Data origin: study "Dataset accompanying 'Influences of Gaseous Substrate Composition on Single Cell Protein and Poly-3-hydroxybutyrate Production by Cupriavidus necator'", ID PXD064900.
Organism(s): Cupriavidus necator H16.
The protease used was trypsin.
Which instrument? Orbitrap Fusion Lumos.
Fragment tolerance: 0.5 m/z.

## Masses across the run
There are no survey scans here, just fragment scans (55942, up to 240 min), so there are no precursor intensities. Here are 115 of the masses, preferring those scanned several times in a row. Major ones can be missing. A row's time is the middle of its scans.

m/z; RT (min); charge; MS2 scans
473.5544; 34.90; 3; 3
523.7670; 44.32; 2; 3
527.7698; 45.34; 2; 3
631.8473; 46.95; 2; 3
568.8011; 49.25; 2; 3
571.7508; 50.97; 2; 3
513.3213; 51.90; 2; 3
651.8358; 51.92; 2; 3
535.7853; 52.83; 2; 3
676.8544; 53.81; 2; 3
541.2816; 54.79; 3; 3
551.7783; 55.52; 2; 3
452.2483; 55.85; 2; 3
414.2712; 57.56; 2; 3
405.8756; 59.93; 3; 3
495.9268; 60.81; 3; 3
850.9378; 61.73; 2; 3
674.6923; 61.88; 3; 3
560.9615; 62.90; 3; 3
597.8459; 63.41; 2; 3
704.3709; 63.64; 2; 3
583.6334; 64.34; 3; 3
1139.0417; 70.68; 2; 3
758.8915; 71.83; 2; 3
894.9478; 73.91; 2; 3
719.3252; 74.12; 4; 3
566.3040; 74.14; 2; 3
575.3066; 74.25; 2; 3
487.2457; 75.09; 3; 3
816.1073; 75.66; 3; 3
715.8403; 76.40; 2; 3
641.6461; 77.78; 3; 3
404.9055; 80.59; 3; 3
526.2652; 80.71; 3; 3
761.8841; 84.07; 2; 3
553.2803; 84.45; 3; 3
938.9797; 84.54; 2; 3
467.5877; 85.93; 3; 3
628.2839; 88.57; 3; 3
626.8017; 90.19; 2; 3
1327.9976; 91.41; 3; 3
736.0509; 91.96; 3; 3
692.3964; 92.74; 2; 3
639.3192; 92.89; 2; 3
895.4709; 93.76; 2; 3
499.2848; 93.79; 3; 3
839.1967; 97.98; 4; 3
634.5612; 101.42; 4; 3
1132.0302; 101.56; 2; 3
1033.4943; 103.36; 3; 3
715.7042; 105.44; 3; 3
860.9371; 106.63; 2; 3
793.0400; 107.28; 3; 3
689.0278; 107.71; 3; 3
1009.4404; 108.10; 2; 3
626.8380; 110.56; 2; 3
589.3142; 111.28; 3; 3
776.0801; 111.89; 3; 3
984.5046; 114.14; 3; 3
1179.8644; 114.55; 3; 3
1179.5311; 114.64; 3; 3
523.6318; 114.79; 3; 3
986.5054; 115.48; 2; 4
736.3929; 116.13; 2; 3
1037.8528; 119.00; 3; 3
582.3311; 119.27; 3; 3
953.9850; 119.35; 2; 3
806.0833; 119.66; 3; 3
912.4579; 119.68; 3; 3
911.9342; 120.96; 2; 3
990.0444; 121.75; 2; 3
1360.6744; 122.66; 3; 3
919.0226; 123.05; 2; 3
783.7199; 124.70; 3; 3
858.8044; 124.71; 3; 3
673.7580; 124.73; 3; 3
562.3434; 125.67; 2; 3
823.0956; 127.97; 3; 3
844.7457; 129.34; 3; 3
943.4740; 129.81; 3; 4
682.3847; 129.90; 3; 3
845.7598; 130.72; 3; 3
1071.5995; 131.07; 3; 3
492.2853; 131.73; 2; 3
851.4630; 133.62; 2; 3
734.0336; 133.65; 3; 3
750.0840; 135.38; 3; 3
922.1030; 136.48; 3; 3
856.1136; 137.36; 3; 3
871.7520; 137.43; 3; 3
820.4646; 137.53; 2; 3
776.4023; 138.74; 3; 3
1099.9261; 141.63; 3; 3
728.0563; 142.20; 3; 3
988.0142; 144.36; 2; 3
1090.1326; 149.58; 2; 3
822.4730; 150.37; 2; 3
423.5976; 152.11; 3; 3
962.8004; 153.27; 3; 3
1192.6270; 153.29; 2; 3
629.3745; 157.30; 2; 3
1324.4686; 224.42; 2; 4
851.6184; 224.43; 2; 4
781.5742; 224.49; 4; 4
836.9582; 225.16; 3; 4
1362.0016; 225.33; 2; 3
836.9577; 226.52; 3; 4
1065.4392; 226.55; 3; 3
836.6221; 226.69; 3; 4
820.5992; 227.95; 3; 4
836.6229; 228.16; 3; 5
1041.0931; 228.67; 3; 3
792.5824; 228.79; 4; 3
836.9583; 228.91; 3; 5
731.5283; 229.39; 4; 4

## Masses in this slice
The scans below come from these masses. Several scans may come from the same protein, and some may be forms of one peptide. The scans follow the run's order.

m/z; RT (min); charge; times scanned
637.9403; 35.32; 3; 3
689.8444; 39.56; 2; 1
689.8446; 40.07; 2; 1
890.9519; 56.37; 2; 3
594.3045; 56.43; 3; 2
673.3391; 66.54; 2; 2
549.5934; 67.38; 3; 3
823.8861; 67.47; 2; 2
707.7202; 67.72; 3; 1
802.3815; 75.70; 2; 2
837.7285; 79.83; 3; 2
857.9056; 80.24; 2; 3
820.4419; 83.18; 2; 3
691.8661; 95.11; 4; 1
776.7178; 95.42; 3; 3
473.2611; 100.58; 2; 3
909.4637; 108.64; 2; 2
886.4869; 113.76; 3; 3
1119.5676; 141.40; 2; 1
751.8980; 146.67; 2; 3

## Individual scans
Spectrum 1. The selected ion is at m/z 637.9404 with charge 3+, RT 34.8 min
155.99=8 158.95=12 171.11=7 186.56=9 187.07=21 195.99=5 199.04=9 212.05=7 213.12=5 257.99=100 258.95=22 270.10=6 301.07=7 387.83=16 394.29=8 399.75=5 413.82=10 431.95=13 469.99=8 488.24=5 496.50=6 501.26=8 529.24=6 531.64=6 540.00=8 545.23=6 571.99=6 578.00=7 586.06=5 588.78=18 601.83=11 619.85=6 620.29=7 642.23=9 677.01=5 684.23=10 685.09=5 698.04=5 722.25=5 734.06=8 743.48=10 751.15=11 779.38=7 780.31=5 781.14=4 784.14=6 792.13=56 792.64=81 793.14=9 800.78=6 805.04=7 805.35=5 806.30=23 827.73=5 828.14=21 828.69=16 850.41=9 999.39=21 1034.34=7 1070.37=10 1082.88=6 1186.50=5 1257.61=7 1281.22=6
Ranked matches:
1. DAAAPTEADAGHAGGSDDAGR - high
Fragment matches: 158.95 [a2], 187.07 [b2], 257.99 [b3], 545.23 [b12-H2O^2], 620.29 [y6], 684.23 [y15-H2O^2], 792.64 [y17^2], 828.14 [y18^2], 999.39 [y11], 1070.37 [y12]

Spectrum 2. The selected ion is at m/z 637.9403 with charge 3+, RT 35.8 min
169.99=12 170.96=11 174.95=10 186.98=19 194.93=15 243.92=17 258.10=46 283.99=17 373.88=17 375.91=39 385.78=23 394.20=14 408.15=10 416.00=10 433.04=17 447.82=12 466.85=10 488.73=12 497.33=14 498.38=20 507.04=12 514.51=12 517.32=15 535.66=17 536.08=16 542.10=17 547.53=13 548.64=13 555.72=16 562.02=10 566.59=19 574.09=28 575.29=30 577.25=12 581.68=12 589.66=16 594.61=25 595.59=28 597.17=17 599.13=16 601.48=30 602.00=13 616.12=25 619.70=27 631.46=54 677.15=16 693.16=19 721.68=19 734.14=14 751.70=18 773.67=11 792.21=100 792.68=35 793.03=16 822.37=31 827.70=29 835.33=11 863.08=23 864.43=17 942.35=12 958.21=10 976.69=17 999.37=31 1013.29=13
The same precursor as scan 1. The peaks in common include scan 1's b2, b3, y11, y17^2 and y18^2.
Ranked matches:
1. DAAAPTEADAGHAGGSDDAGR - high
Fragment matches: 174.95 [y1], 186.98 [b2], 258.10 [b3], 408.15 [b5-H2O], 535.66 [y12^2], 589.66 [b13^2], 677.15 [y7], 693.16 [y15^2], 734.14 [y8], 792.21 [y17^2], 827.70 [y18^2], 942.35 [y10], 999.37 [y11]

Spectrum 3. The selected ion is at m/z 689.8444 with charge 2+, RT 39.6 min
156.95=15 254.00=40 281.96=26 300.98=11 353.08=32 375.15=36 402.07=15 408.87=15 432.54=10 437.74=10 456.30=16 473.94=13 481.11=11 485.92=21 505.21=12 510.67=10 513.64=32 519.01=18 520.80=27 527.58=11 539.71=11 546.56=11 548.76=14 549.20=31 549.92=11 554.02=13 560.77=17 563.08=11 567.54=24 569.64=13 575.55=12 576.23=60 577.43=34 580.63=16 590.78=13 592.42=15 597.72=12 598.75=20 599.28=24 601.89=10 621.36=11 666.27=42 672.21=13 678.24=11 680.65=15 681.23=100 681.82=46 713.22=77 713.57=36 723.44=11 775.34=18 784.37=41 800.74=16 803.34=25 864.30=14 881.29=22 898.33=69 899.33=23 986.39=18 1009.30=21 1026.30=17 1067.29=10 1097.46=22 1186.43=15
Ranked matches:
1. [-17.0265]-QAVAQNAHNSSLR - high
Fragment matches: 156.95 [y1-H2O], 254.00 [a3], 281.96 [b3], 353.08 [b4], 375.15 [y3], 481.11 [b5], 513.64 [y9^2], 549.20 [y10^2], 576.23 [y5], 598.75 [y11^2], 666.27 [b7], 681.23 [precursor-H2O^2], 681.82 [precursor-NH3^2], 713.22 [y6], 775.34 [a8], 784.37 [y7], 803.34 [b8], 898.33 [y8], 986.39 [b10-H2O], 1026.30 [y9], 1097.46 [y10], 1186.43 [b12-H2O]

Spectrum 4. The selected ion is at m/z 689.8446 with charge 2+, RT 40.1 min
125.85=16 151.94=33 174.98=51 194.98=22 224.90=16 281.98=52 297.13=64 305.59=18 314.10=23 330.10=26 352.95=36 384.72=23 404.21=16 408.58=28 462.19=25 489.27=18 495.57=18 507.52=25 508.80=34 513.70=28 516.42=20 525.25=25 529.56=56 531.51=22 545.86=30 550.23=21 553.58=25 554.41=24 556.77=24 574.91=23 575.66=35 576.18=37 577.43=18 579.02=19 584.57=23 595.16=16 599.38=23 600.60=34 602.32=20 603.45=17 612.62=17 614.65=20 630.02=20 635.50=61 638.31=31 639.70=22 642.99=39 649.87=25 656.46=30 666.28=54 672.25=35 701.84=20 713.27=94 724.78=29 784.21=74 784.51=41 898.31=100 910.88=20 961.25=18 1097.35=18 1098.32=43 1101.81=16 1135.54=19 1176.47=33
Same precursor as scan 3. Shared peaks include scan 3's b4, b7, y5, y6, y7, y8, y9^2 and y10.
Ranked matches:
1. [-17.0265]-QAVAQNAHNSSLR - high
Fragment matches: 174.98 [y1], 281.98 [b3], 352.95 [b4], 462.19 [y4], 513.70 [y9^2], 576.18 [y5], 595.16 [b6], 666.28 [b7], 713.27 [y6], 784.21 [y7], 898.31 [y8], 1097.35 [y10]

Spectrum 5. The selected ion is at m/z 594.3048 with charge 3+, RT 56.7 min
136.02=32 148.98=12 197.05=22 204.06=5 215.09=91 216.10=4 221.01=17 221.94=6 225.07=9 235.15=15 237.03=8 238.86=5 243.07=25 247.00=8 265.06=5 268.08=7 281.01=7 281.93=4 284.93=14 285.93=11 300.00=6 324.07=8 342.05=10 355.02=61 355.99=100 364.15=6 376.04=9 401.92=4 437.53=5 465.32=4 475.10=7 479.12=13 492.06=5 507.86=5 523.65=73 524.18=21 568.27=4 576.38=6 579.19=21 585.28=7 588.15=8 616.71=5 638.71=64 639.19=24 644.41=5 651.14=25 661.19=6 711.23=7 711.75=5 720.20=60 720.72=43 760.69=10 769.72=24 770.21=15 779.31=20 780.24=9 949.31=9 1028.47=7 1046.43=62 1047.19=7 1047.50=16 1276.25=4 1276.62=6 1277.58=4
Ranked matches:
1. EIVYTEPAVKGDTSSGK - high
Fragment matches: 136.02 [immonium Y], 204.06 [y2], 215.09 [a2], 225.07 [b2-H2O], 243.07 [b2], 324.07 [b3-H2O], 342.05 [b3], 479.12 [y5], 523.65 [y11^2], 579.19 [y12-H2O^2], 585.28 [b11-H2O^2], 638.71 [y13^2], 651.14 [y7], 711.23 [y14-H2O^2], 720.20 [y14^2], 760.69 [y15-H2O^2], 769.72 [y15^2], 779.31 [y8], 780.24 [y8 13C], 949.31 [y10], 1028.47 [y11-H2O], 1046.43 [y11], 1276.62 [y13], 1277.58 [y13 13C]

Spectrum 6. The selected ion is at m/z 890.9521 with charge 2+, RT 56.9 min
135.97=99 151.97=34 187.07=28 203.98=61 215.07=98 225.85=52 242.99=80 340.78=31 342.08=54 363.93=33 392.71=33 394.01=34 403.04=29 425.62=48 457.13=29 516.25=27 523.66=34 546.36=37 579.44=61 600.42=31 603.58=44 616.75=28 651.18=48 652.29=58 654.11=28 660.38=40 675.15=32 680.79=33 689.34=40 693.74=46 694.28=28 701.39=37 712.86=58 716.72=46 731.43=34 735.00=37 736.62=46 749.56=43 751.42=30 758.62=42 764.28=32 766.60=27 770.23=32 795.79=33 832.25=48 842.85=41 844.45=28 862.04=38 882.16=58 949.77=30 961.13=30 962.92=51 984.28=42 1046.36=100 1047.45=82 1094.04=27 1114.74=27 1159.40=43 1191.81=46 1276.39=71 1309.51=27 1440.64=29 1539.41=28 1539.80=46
The same neutral mass as scan 5, in a different charge state and at about the same time. Shared peaks include scan 5's b2, b3, y2, y7, y11, y11^2 and y13.
Ranked matches:
1. EIVYTEPAVKGDTSSGK - high
Fragment matches: 135.97 [immonium Y], 187.07 [y2-NH3], 203.98 [y2], 215.07 [a2], 242.99 [b2], 342.08 [b3], 523.66 [y11^2], 651.18 [y7], 770.23 [y15^2], 832.25 [b7], 882.16 [precursor-H2O^2], 1046.36 [y11], 1047.45 [y11 13C], 1276.39 [y13]

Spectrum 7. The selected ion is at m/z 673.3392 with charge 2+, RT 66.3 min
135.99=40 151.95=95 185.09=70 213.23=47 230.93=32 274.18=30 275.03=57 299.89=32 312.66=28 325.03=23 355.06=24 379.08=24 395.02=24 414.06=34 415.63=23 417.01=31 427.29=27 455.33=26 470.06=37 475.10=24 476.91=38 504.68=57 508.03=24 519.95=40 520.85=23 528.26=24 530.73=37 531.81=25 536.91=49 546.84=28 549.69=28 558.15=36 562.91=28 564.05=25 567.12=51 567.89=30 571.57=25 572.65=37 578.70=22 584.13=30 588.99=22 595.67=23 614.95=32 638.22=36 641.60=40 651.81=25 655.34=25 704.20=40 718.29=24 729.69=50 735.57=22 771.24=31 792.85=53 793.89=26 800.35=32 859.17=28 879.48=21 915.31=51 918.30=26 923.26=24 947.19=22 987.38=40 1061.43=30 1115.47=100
Ranked matches:
1. TESLDAAQNAIGR - fairly high
Fragment matches: 230.93 [b2], 528.26 [b5-H2O], 558.15 [y11^2], 800.35 [y8], 915.31 [y9], 1115.47 [y11]

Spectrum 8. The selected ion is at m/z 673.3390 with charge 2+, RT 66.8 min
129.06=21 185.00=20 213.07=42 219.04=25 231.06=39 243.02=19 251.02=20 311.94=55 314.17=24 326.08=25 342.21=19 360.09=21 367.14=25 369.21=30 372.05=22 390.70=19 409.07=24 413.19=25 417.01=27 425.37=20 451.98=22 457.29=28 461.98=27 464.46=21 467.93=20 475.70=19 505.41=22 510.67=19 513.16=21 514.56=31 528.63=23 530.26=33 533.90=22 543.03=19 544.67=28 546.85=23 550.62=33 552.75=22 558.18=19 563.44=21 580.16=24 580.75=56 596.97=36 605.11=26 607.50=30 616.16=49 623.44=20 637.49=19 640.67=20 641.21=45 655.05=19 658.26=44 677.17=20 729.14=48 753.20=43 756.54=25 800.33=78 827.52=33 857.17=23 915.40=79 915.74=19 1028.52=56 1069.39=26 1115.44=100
The same precursor as scan 7. Recurring here: scan 7's b2, y8, y9, y11 and y11^2.
Ranked matches:
1. TESLDAAQNAIGR - high
Fragment matches: 213.07 [b2-H2O], 231.06 [b2], 413.19 [b4-H2O], 513.16 [y5-NH3], 514.56 [y10^2], 530.26 [y5], 558.18 [y11^2], 658.26 [y6], 729.14 [y7], 800.33 [y8], 915.40 [y9], 1028.52 [y10], 1115.44 [y11]

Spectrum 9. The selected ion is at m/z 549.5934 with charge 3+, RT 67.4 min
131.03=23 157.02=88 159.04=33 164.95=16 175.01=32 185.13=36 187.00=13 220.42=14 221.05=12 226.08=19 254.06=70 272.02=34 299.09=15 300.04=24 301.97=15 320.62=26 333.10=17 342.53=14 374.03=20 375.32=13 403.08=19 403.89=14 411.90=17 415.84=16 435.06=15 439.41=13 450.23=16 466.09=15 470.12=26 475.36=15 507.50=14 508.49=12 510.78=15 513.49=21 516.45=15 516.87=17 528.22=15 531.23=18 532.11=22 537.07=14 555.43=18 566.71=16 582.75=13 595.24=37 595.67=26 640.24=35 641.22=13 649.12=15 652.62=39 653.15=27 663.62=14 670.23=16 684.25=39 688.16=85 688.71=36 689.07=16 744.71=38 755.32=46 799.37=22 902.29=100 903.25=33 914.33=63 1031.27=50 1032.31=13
Ranked matches:
1. GTLADGTEFDSSYKR - high
Fragment matches: 131.03 [a2], 157.02 [y1-H2O], 159.04 [b2], 175.01 [y1], 254.06 [b3-H2O], 272.02 [b3], 320.62 [y5^2], 466.09 [y3], 516.45 [y8^2], 566.71 [y9^2], 595.24 [y10^2], 640.24 [y5], 641.22 [y5 13C], 652.62 [y11^2], 688.16 [y12^2], 744.71 [y13^2], 755.32 [y6], 902.29 [y7], 903.25 [y7 13C], 1031.27 [y8], 1032.31 [y8 13C]

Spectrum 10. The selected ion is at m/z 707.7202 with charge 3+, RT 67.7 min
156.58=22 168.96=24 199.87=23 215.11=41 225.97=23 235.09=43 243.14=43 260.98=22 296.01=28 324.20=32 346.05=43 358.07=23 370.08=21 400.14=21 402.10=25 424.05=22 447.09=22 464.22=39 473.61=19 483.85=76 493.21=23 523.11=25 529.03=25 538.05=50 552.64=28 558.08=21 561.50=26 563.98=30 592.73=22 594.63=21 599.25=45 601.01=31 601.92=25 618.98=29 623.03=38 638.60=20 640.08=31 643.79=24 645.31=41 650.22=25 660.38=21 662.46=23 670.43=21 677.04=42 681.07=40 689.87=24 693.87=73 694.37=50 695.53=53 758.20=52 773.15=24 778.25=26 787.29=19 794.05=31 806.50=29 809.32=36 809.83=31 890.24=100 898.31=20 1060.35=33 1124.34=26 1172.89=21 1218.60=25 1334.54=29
Against scan 5, the neutral mass is about 340.25 Da heavier. Recurring here: scan 5's b2. Shifted by that mass, divided by the ion's charge: scan 5's y11^2 to 693.87 (y14^2 here), y13^2 to 809.32 (y16^2 here), y14^2 to 890.24 (y17^2 here).
Ranked matches:
1. EIVYTEPAVKGDTSSGKVLK - fairly high
Fragment matches: 215.11 [a2], 243.14 [b2], 324.20 [b3-H2O], 594.63 [b11^2], 645.31 [y13^2], 693.87 [y14^2], 758.20 [y15^2], 809.32 [y16^2], 890.24 [y17^2], 1218.60 [y12]

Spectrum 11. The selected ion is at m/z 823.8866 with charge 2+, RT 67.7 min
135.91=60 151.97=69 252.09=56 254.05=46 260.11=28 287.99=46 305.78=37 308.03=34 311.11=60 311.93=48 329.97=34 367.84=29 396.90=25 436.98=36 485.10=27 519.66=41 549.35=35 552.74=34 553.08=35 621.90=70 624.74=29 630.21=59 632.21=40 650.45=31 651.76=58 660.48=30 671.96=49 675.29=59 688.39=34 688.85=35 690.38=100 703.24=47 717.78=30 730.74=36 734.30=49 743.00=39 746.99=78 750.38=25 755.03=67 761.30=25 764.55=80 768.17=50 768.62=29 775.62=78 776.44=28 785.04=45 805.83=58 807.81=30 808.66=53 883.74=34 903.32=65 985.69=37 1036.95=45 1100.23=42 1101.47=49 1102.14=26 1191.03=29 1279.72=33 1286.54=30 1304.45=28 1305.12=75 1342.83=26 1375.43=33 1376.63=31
Ranked matches:
1. GTLADGTEFDSSYKR - fairly high
Fragment matches: 135.91 [immonium Y], 553.08 [y4], 688.39 [y12^2], 1286.54 [y11-H2O], 1304.45 [y11], 1375.43 [y12]

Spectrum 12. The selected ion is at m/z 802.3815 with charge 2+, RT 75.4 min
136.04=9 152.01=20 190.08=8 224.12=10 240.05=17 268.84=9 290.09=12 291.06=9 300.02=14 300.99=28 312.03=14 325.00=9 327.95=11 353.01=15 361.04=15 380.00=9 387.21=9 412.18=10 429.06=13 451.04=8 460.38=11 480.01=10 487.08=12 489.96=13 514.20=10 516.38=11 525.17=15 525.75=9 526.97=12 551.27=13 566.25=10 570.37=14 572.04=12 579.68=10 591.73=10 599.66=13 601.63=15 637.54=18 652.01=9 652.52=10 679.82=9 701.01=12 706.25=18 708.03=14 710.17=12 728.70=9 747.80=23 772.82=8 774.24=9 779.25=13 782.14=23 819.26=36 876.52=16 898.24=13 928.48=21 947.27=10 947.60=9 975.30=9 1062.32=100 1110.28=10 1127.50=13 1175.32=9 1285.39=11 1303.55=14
Ranked matches:
1. TAQQIDQLESEADR - high
Fragment matches: 290.09 [y2], 300.99 [b3], 361.04 [y3], 429.06 [b4], 489.96 [y4], 514.20 [a5], 525.17 [b5-NH3], 706.25 [y6], 819.26 [y7], 898.24 [b8], 947.27 [y8], 1062.32 [y9], 1175.32 [y10], 1303.55 [y11]

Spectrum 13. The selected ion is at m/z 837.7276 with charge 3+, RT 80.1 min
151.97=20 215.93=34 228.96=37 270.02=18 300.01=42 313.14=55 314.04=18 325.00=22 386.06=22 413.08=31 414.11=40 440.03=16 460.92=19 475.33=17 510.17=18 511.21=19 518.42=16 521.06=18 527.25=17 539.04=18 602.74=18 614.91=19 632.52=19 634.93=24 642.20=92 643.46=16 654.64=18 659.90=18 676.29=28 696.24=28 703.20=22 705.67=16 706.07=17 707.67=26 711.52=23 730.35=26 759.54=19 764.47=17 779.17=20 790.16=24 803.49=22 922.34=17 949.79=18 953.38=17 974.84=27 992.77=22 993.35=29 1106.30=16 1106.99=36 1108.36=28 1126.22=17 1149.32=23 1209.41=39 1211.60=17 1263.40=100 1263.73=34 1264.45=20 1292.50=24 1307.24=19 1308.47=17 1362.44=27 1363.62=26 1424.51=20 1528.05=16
Ranked matches:
1. NNANLSTGGSATDVTDDVHPDIAAR - high
Fragment matches: 215.93 [y4^2], 228.96 [b2], 300.01 [b3], 386.06 [a4], 413.08 [y4-NH3], 414.11 [b4], 475.33 [y13^3], 510.17 [b5-NH3], 527.25 [b5 or y5-H2O], 642.20 [y6], 654.64 [y12^2], 703.20 [y13-H2O^2], 779.17 [y7], 949.79 [y19^2], 974.84 [b20-H2O^2], 992.77 [y20^2], 993.35 [y9], 1106.99 [y22^2], 1108.36 [y10], 1209.41 [y11]

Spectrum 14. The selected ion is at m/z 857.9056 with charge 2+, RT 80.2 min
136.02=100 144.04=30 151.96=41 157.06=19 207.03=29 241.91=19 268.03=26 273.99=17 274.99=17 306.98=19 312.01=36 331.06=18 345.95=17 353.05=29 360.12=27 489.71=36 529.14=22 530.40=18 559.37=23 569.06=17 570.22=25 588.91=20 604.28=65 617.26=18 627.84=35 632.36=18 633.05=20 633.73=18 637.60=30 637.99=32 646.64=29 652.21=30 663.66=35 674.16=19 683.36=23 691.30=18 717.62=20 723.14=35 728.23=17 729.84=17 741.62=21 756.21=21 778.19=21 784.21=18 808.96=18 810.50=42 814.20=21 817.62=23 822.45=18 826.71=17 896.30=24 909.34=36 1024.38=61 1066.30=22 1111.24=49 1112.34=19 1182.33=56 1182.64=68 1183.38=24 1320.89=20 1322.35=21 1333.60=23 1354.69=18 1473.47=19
Ranked matches:
1. GLAYQASDGDVNYSVR - high
Fragment matches: 136.02 [immonium Y], 157.06 [y1-H2O], 241.91 [b3], 273.99 [y2], 604.28 [b6], 637.99 [y5], 674.16 [b7-NH3], 691.30 [b7], 909.34 [y8], 1024.38 [y9], 1111.24 [y10], 1112.34 [y10 13C], 1182.64 [y11], 1354.69 [b13], 1473.47 [y13]

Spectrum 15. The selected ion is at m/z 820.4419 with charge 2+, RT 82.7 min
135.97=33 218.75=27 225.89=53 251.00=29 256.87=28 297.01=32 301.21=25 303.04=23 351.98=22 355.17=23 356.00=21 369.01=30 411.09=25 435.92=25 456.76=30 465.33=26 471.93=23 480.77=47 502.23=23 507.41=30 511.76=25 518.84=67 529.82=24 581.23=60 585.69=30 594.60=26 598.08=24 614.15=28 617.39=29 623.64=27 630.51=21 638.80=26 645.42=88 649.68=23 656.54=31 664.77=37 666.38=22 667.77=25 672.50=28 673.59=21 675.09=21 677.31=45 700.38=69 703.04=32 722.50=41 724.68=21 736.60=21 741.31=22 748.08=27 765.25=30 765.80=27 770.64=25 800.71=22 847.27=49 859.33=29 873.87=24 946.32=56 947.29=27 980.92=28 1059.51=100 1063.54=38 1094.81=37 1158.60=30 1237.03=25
Ranked matches:
1. ANPQAVLVIGSGSEAAR - fairly high
Fragment matches: 411.09 [b4], 581.23 [b6], 666.38 [a7], 677.31 [y7], 847.27 [y9], 946.32 [y10], 947.29 [y10 13C], 1059.51 [y11], 1158.60 [y12]

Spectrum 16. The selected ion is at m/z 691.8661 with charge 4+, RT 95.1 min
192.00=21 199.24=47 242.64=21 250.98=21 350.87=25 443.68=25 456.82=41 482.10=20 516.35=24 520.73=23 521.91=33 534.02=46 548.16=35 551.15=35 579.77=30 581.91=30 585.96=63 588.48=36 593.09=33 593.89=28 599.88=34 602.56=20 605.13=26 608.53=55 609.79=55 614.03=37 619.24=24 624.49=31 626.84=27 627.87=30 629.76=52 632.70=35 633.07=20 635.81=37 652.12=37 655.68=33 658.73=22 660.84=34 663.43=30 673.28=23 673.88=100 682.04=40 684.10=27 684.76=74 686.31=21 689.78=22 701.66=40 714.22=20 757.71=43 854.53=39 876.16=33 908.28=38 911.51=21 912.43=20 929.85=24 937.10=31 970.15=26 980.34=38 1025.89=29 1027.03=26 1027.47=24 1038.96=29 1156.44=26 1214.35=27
Ranked matches:
1. LKAASGGQPPNDLLDQRDQAVAELTR at M+1 - very low
Fragment matches: 581.91 [y15^3], 652.12 [y17^3], 682.04 [b14^2], 757.71 [y13^2], 1025.89 [y18^2], 1038.96 [b20^2]

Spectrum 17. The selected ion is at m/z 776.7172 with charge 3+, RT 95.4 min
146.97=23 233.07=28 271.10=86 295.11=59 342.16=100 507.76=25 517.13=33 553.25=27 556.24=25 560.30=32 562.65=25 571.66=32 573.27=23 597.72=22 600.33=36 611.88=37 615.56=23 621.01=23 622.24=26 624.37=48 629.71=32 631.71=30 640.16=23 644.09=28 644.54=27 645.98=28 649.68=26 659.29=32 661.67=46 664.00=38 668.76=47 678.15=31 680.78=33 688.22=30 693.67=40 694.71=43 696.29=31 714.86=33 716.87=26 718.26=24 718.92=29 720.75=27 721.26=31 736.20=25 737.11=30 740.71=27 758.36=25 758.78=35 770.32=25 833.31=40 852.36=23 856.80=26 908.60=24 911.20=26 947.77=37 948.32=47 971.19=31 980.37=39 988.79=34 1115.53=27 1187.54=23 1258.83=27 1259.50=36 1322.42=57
Ranked matches:
1. VGNVFM[+15.9949]IGGDPM[+15.9949]VVQKAEYNK - high
Fragment matches: 146.97 [y1], 271.10 [b3], 517.13 [b5], 553.25 [y4], 624.37 [y5], 661.67 [y11^2], 664.00 [b6], 833.31 [y15^2], 980.37 [y17^2], 1115.53 [y20^2], 1322.42 [y11]

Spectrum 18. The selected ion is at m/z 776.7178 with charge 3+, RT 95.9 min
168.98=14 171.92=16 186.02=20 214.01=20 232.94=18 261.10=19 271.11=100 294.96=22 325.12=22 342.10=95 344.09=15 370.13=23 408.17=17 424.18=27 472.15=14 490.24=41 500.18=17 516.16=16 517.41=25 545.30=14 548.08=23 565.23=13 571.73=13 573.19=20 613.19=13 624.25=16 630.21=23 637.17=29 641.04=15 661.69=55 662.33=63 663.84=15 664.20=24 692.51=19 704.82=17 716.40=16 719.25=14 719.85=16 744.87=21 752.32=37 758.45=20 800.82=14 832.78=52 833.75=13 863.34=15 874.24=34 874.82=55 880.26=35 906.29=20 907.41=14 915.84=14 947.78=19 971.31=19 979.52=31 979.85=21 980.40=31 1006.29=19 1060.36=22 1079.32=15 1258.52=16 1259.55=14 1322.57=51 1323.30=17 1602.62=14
The same precursor as scan 17. Shared peaks include that scan's b3, b5, b6, y5 and y11.
Ranked matches:
1. VGNVFM[+15.9949]IGGDPM[+15.9949]VVQKAEYNK - high
Fragment matches: 261.10 [y2], 271.11 [b3], 370.13 [b4], 424.18 [y3], 490.24 [y8^2], 500.18 [b5-NH3], 517.41 [b5], 613.19 [y10^2], 624.25 [y5], 662.33 [y11^2], 664.20 [b6], 719.85 [y12^2], 752.32 [y6], 832.78 [y15^2], 863.34 [y7-NH3 or a9], 880.26 [y7], 906.29 [y16^2], 979.52 [y8], 979.85 [y17^2], 1006.29 [b10], 1322.57 [y11]

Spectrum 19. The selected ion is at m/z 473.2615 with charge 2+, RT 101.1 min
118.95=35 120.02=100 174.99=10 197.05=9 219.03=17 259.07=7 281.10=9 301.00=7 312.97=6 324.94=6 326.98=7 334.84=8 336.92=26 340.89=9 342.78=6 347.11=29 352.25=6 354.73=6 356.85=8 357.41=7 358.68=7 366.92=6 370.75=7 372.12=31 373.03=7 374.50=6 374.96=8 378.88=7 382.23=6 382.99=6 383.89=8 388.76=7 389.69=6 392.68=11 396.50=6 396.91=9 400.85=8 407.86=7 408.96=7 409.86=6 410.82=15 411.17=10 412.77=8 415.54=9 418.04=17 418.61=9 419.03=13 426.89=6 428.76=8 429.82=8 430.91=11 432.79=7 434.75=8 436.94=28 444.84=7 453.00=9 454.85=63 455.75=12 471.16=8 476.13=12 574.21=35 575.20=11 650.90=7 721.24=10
Ranked matches:
1. [-17.0265]-QLFVGAATR - high
Fragment matches: 120.02 [immonium F], 174.99 [y1], 197.05 [a2], 259.07 [y2-NH3], 347.11 [y3], 372.12 [b3], 373.03 [b3 13C], 418.04 [y4], 471.16 [b4], 574.21 [y6], 575.20 [y6 13C], 721.24 [y7]

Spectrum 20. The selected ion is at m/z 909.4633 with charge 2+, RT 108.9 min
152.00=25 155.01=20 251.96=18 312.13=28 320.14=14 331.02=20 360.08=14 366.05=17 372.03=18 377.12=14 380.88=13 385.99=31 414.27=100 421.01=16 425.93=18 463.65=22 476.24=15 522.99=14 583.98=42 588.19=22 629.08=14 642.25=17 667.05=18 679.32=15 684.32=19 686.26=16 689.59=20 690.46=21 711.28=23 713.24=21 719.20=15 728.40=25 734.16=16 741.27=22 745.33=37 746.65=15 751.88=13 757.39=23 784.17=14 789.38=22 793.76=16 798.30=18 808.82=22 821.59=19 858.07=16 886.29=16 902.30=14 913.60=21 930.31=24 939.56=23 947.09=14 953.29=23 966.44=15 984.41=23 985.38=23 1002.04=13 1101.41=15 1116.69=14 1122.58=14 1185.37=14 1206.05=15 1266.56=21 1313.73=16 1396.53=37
Ranked matches:
1. FFAAVQAVADTPADPAAR - fairly high
Fragment matches: 366.05 [b3], 414.27 [y4], 679.32 [y7-H2O], 798.30 [y8], 913.60 [y9], 966.44 [y10-H2O], 984.41 [y10]

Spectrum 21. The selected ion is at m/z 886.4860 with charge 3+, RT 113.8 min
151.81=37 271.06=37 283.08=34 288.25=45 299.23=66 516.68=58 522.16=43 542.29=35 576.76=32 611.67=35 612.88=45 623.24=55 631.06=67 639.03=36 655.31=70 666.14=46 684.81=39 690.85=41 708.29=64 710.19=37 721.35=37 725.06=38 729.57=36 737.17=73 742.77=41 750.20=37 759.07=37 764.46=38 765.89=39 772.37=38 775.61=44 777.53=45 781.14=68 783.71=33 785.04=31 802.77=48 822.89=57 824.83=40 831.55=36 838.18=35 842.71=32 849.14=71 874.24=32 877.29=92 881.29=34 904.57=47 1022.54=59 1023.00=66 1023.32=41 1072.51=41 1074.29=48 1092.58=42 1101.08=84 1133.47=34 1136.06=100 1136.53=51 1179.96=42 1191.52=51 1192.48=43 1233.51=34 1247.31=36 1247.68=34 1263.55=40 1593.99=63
Ranked matches:
1. IGQSAGVTGPVAGSVKEQIAGAQVYLR at M+1 - medium
Fragment matches: 271.06 [a3], 288.25 [y2], 299.23 [b3], 877.29 [y8], 1023.00 [y20^2], 1072.51 [y21^2], 1101.08 [y22^2], 1136.06 [y23^2], 1179.96 [y24^2], 1247.68 [y11]

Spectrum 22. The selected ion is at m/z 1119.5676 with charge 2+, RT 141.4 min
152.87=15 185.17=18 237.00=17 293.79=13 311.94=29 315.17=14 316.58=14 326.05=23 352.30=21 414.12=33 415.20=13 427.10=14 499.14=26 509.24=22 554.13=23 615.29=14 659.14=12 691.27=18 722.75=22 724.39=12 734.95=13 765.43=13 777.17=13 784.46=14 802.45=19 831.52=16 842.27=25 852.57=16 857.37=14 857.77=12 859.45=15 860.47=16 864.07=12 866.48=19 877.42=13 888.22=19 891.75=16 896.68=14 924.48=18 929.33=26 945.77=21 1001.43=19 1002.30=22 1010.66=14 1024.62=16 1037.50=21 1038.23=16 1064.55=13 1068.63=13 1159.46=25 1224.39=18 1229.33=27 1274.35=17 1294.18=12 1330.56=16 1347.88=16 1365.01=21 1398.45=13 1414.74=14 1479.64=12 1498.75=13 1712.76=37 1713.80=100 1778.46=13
Ranked matches: not identified

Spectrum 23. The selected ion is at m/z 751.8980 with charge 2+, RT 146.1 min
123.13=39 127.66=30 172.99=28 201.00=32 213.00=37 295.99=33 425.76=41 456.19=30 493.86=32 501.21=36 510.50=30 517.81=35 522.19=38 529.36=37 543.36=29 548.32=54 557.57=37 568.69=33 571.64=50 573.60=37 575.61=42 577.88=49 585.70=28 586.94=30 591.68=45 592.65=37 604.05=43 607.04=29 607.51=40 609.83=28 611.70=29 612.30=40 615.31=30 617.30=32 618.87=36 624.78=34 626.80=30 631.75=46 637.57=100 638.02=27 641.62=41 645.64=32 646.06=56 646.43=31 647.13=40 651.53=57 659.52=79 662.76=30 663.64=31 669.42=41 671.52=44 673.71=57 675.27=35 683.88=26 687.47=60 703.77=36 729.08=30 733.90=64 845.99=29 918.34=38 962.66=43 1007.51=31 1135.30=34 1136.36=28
Ranked matches: unassigned

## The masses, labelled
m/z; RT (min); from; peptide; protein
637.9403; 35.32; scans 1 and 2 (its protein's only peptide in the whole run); DAAAPTEADAGHAGGSDDAGR; Uncharacterized protein (Q0KEB6) (rests on one peptide)
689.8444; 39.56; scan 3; [-17.0265]-QAVAQNAHNSSLR; rpsT
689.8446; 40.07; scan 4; [-17.0265]-QAVAQNAHNSSLR; rpsT
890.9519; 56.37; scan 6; EIVYTEPAVKGDTSSGK; efp
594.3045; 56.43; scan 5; EIVYTEPAVKGDTSSGK; efp
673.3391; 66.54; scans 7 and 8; TESLDAAQNAIGR; flgK
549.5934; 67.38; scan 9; GTLADGTEFDSSYKR; Peptidyl-prolyl cis-trans isomerase (Q0JZ64)
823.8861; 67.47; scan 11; GTLADGTEFDSSYKR; Peptidyl-prolyl cis-trans isomerase (Q0JZ64)
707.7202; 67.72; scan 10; EIVYTEPAVKGDTSSGKVLK; efp
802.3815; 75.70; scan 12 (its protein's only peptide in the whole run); TAQQIDQLESEADR; DUF47 domain-containing protein (Q0K9F0) (rests on one peptide)
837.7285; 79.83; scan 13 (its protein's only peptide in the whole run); NNANLSTGGSATDVTDDVHPDIAAR; cphA (rests on one peptide)
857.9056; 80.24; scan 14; GLAYQASDGDVNYSVR; cysS
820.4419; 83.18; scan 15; ANPQAVLVIGSGSEAAR; ABC transporter permease (Q0K557)
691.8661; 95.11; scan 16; LKAASGGQPPNDLLDQRDQAVAELTR at M+1 (only a guess); flgK, if the peptide is right
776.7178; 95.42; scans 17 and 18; VGNVFM[+15.9949]IGGDPM[+15.9949]VVQKAEYNK; efp
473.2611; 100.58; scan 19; [-17.0265]-QLFVGAATR; cisY
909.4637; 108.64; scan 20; FFAAVQAVADTPADPAAR; flgK
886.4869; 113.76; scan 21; IGQSAGVTGPVAGSVKEQIAGAQVYLR at M+1 (uncertain); ABC transporter permease (Q0K557), if the peptide is right
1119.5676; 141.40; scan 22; unknown; -
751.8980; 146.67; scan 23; unknown; -

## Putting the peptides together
- Scans 5, 6, 10, 17 and 18: 3 peptides of Elongation factor P (efp, Q0K8N9). These scans cover residues 9-29 and 131-150 of its 186 residues.
- Scans 7, 8 and 20: 2 peptides of Flagellar hook-associated protein 1 (flgK, Q0K4K3). These scans cover residues 112-129 and 287-299 of its 639 residues. Scan 16 may belong here too.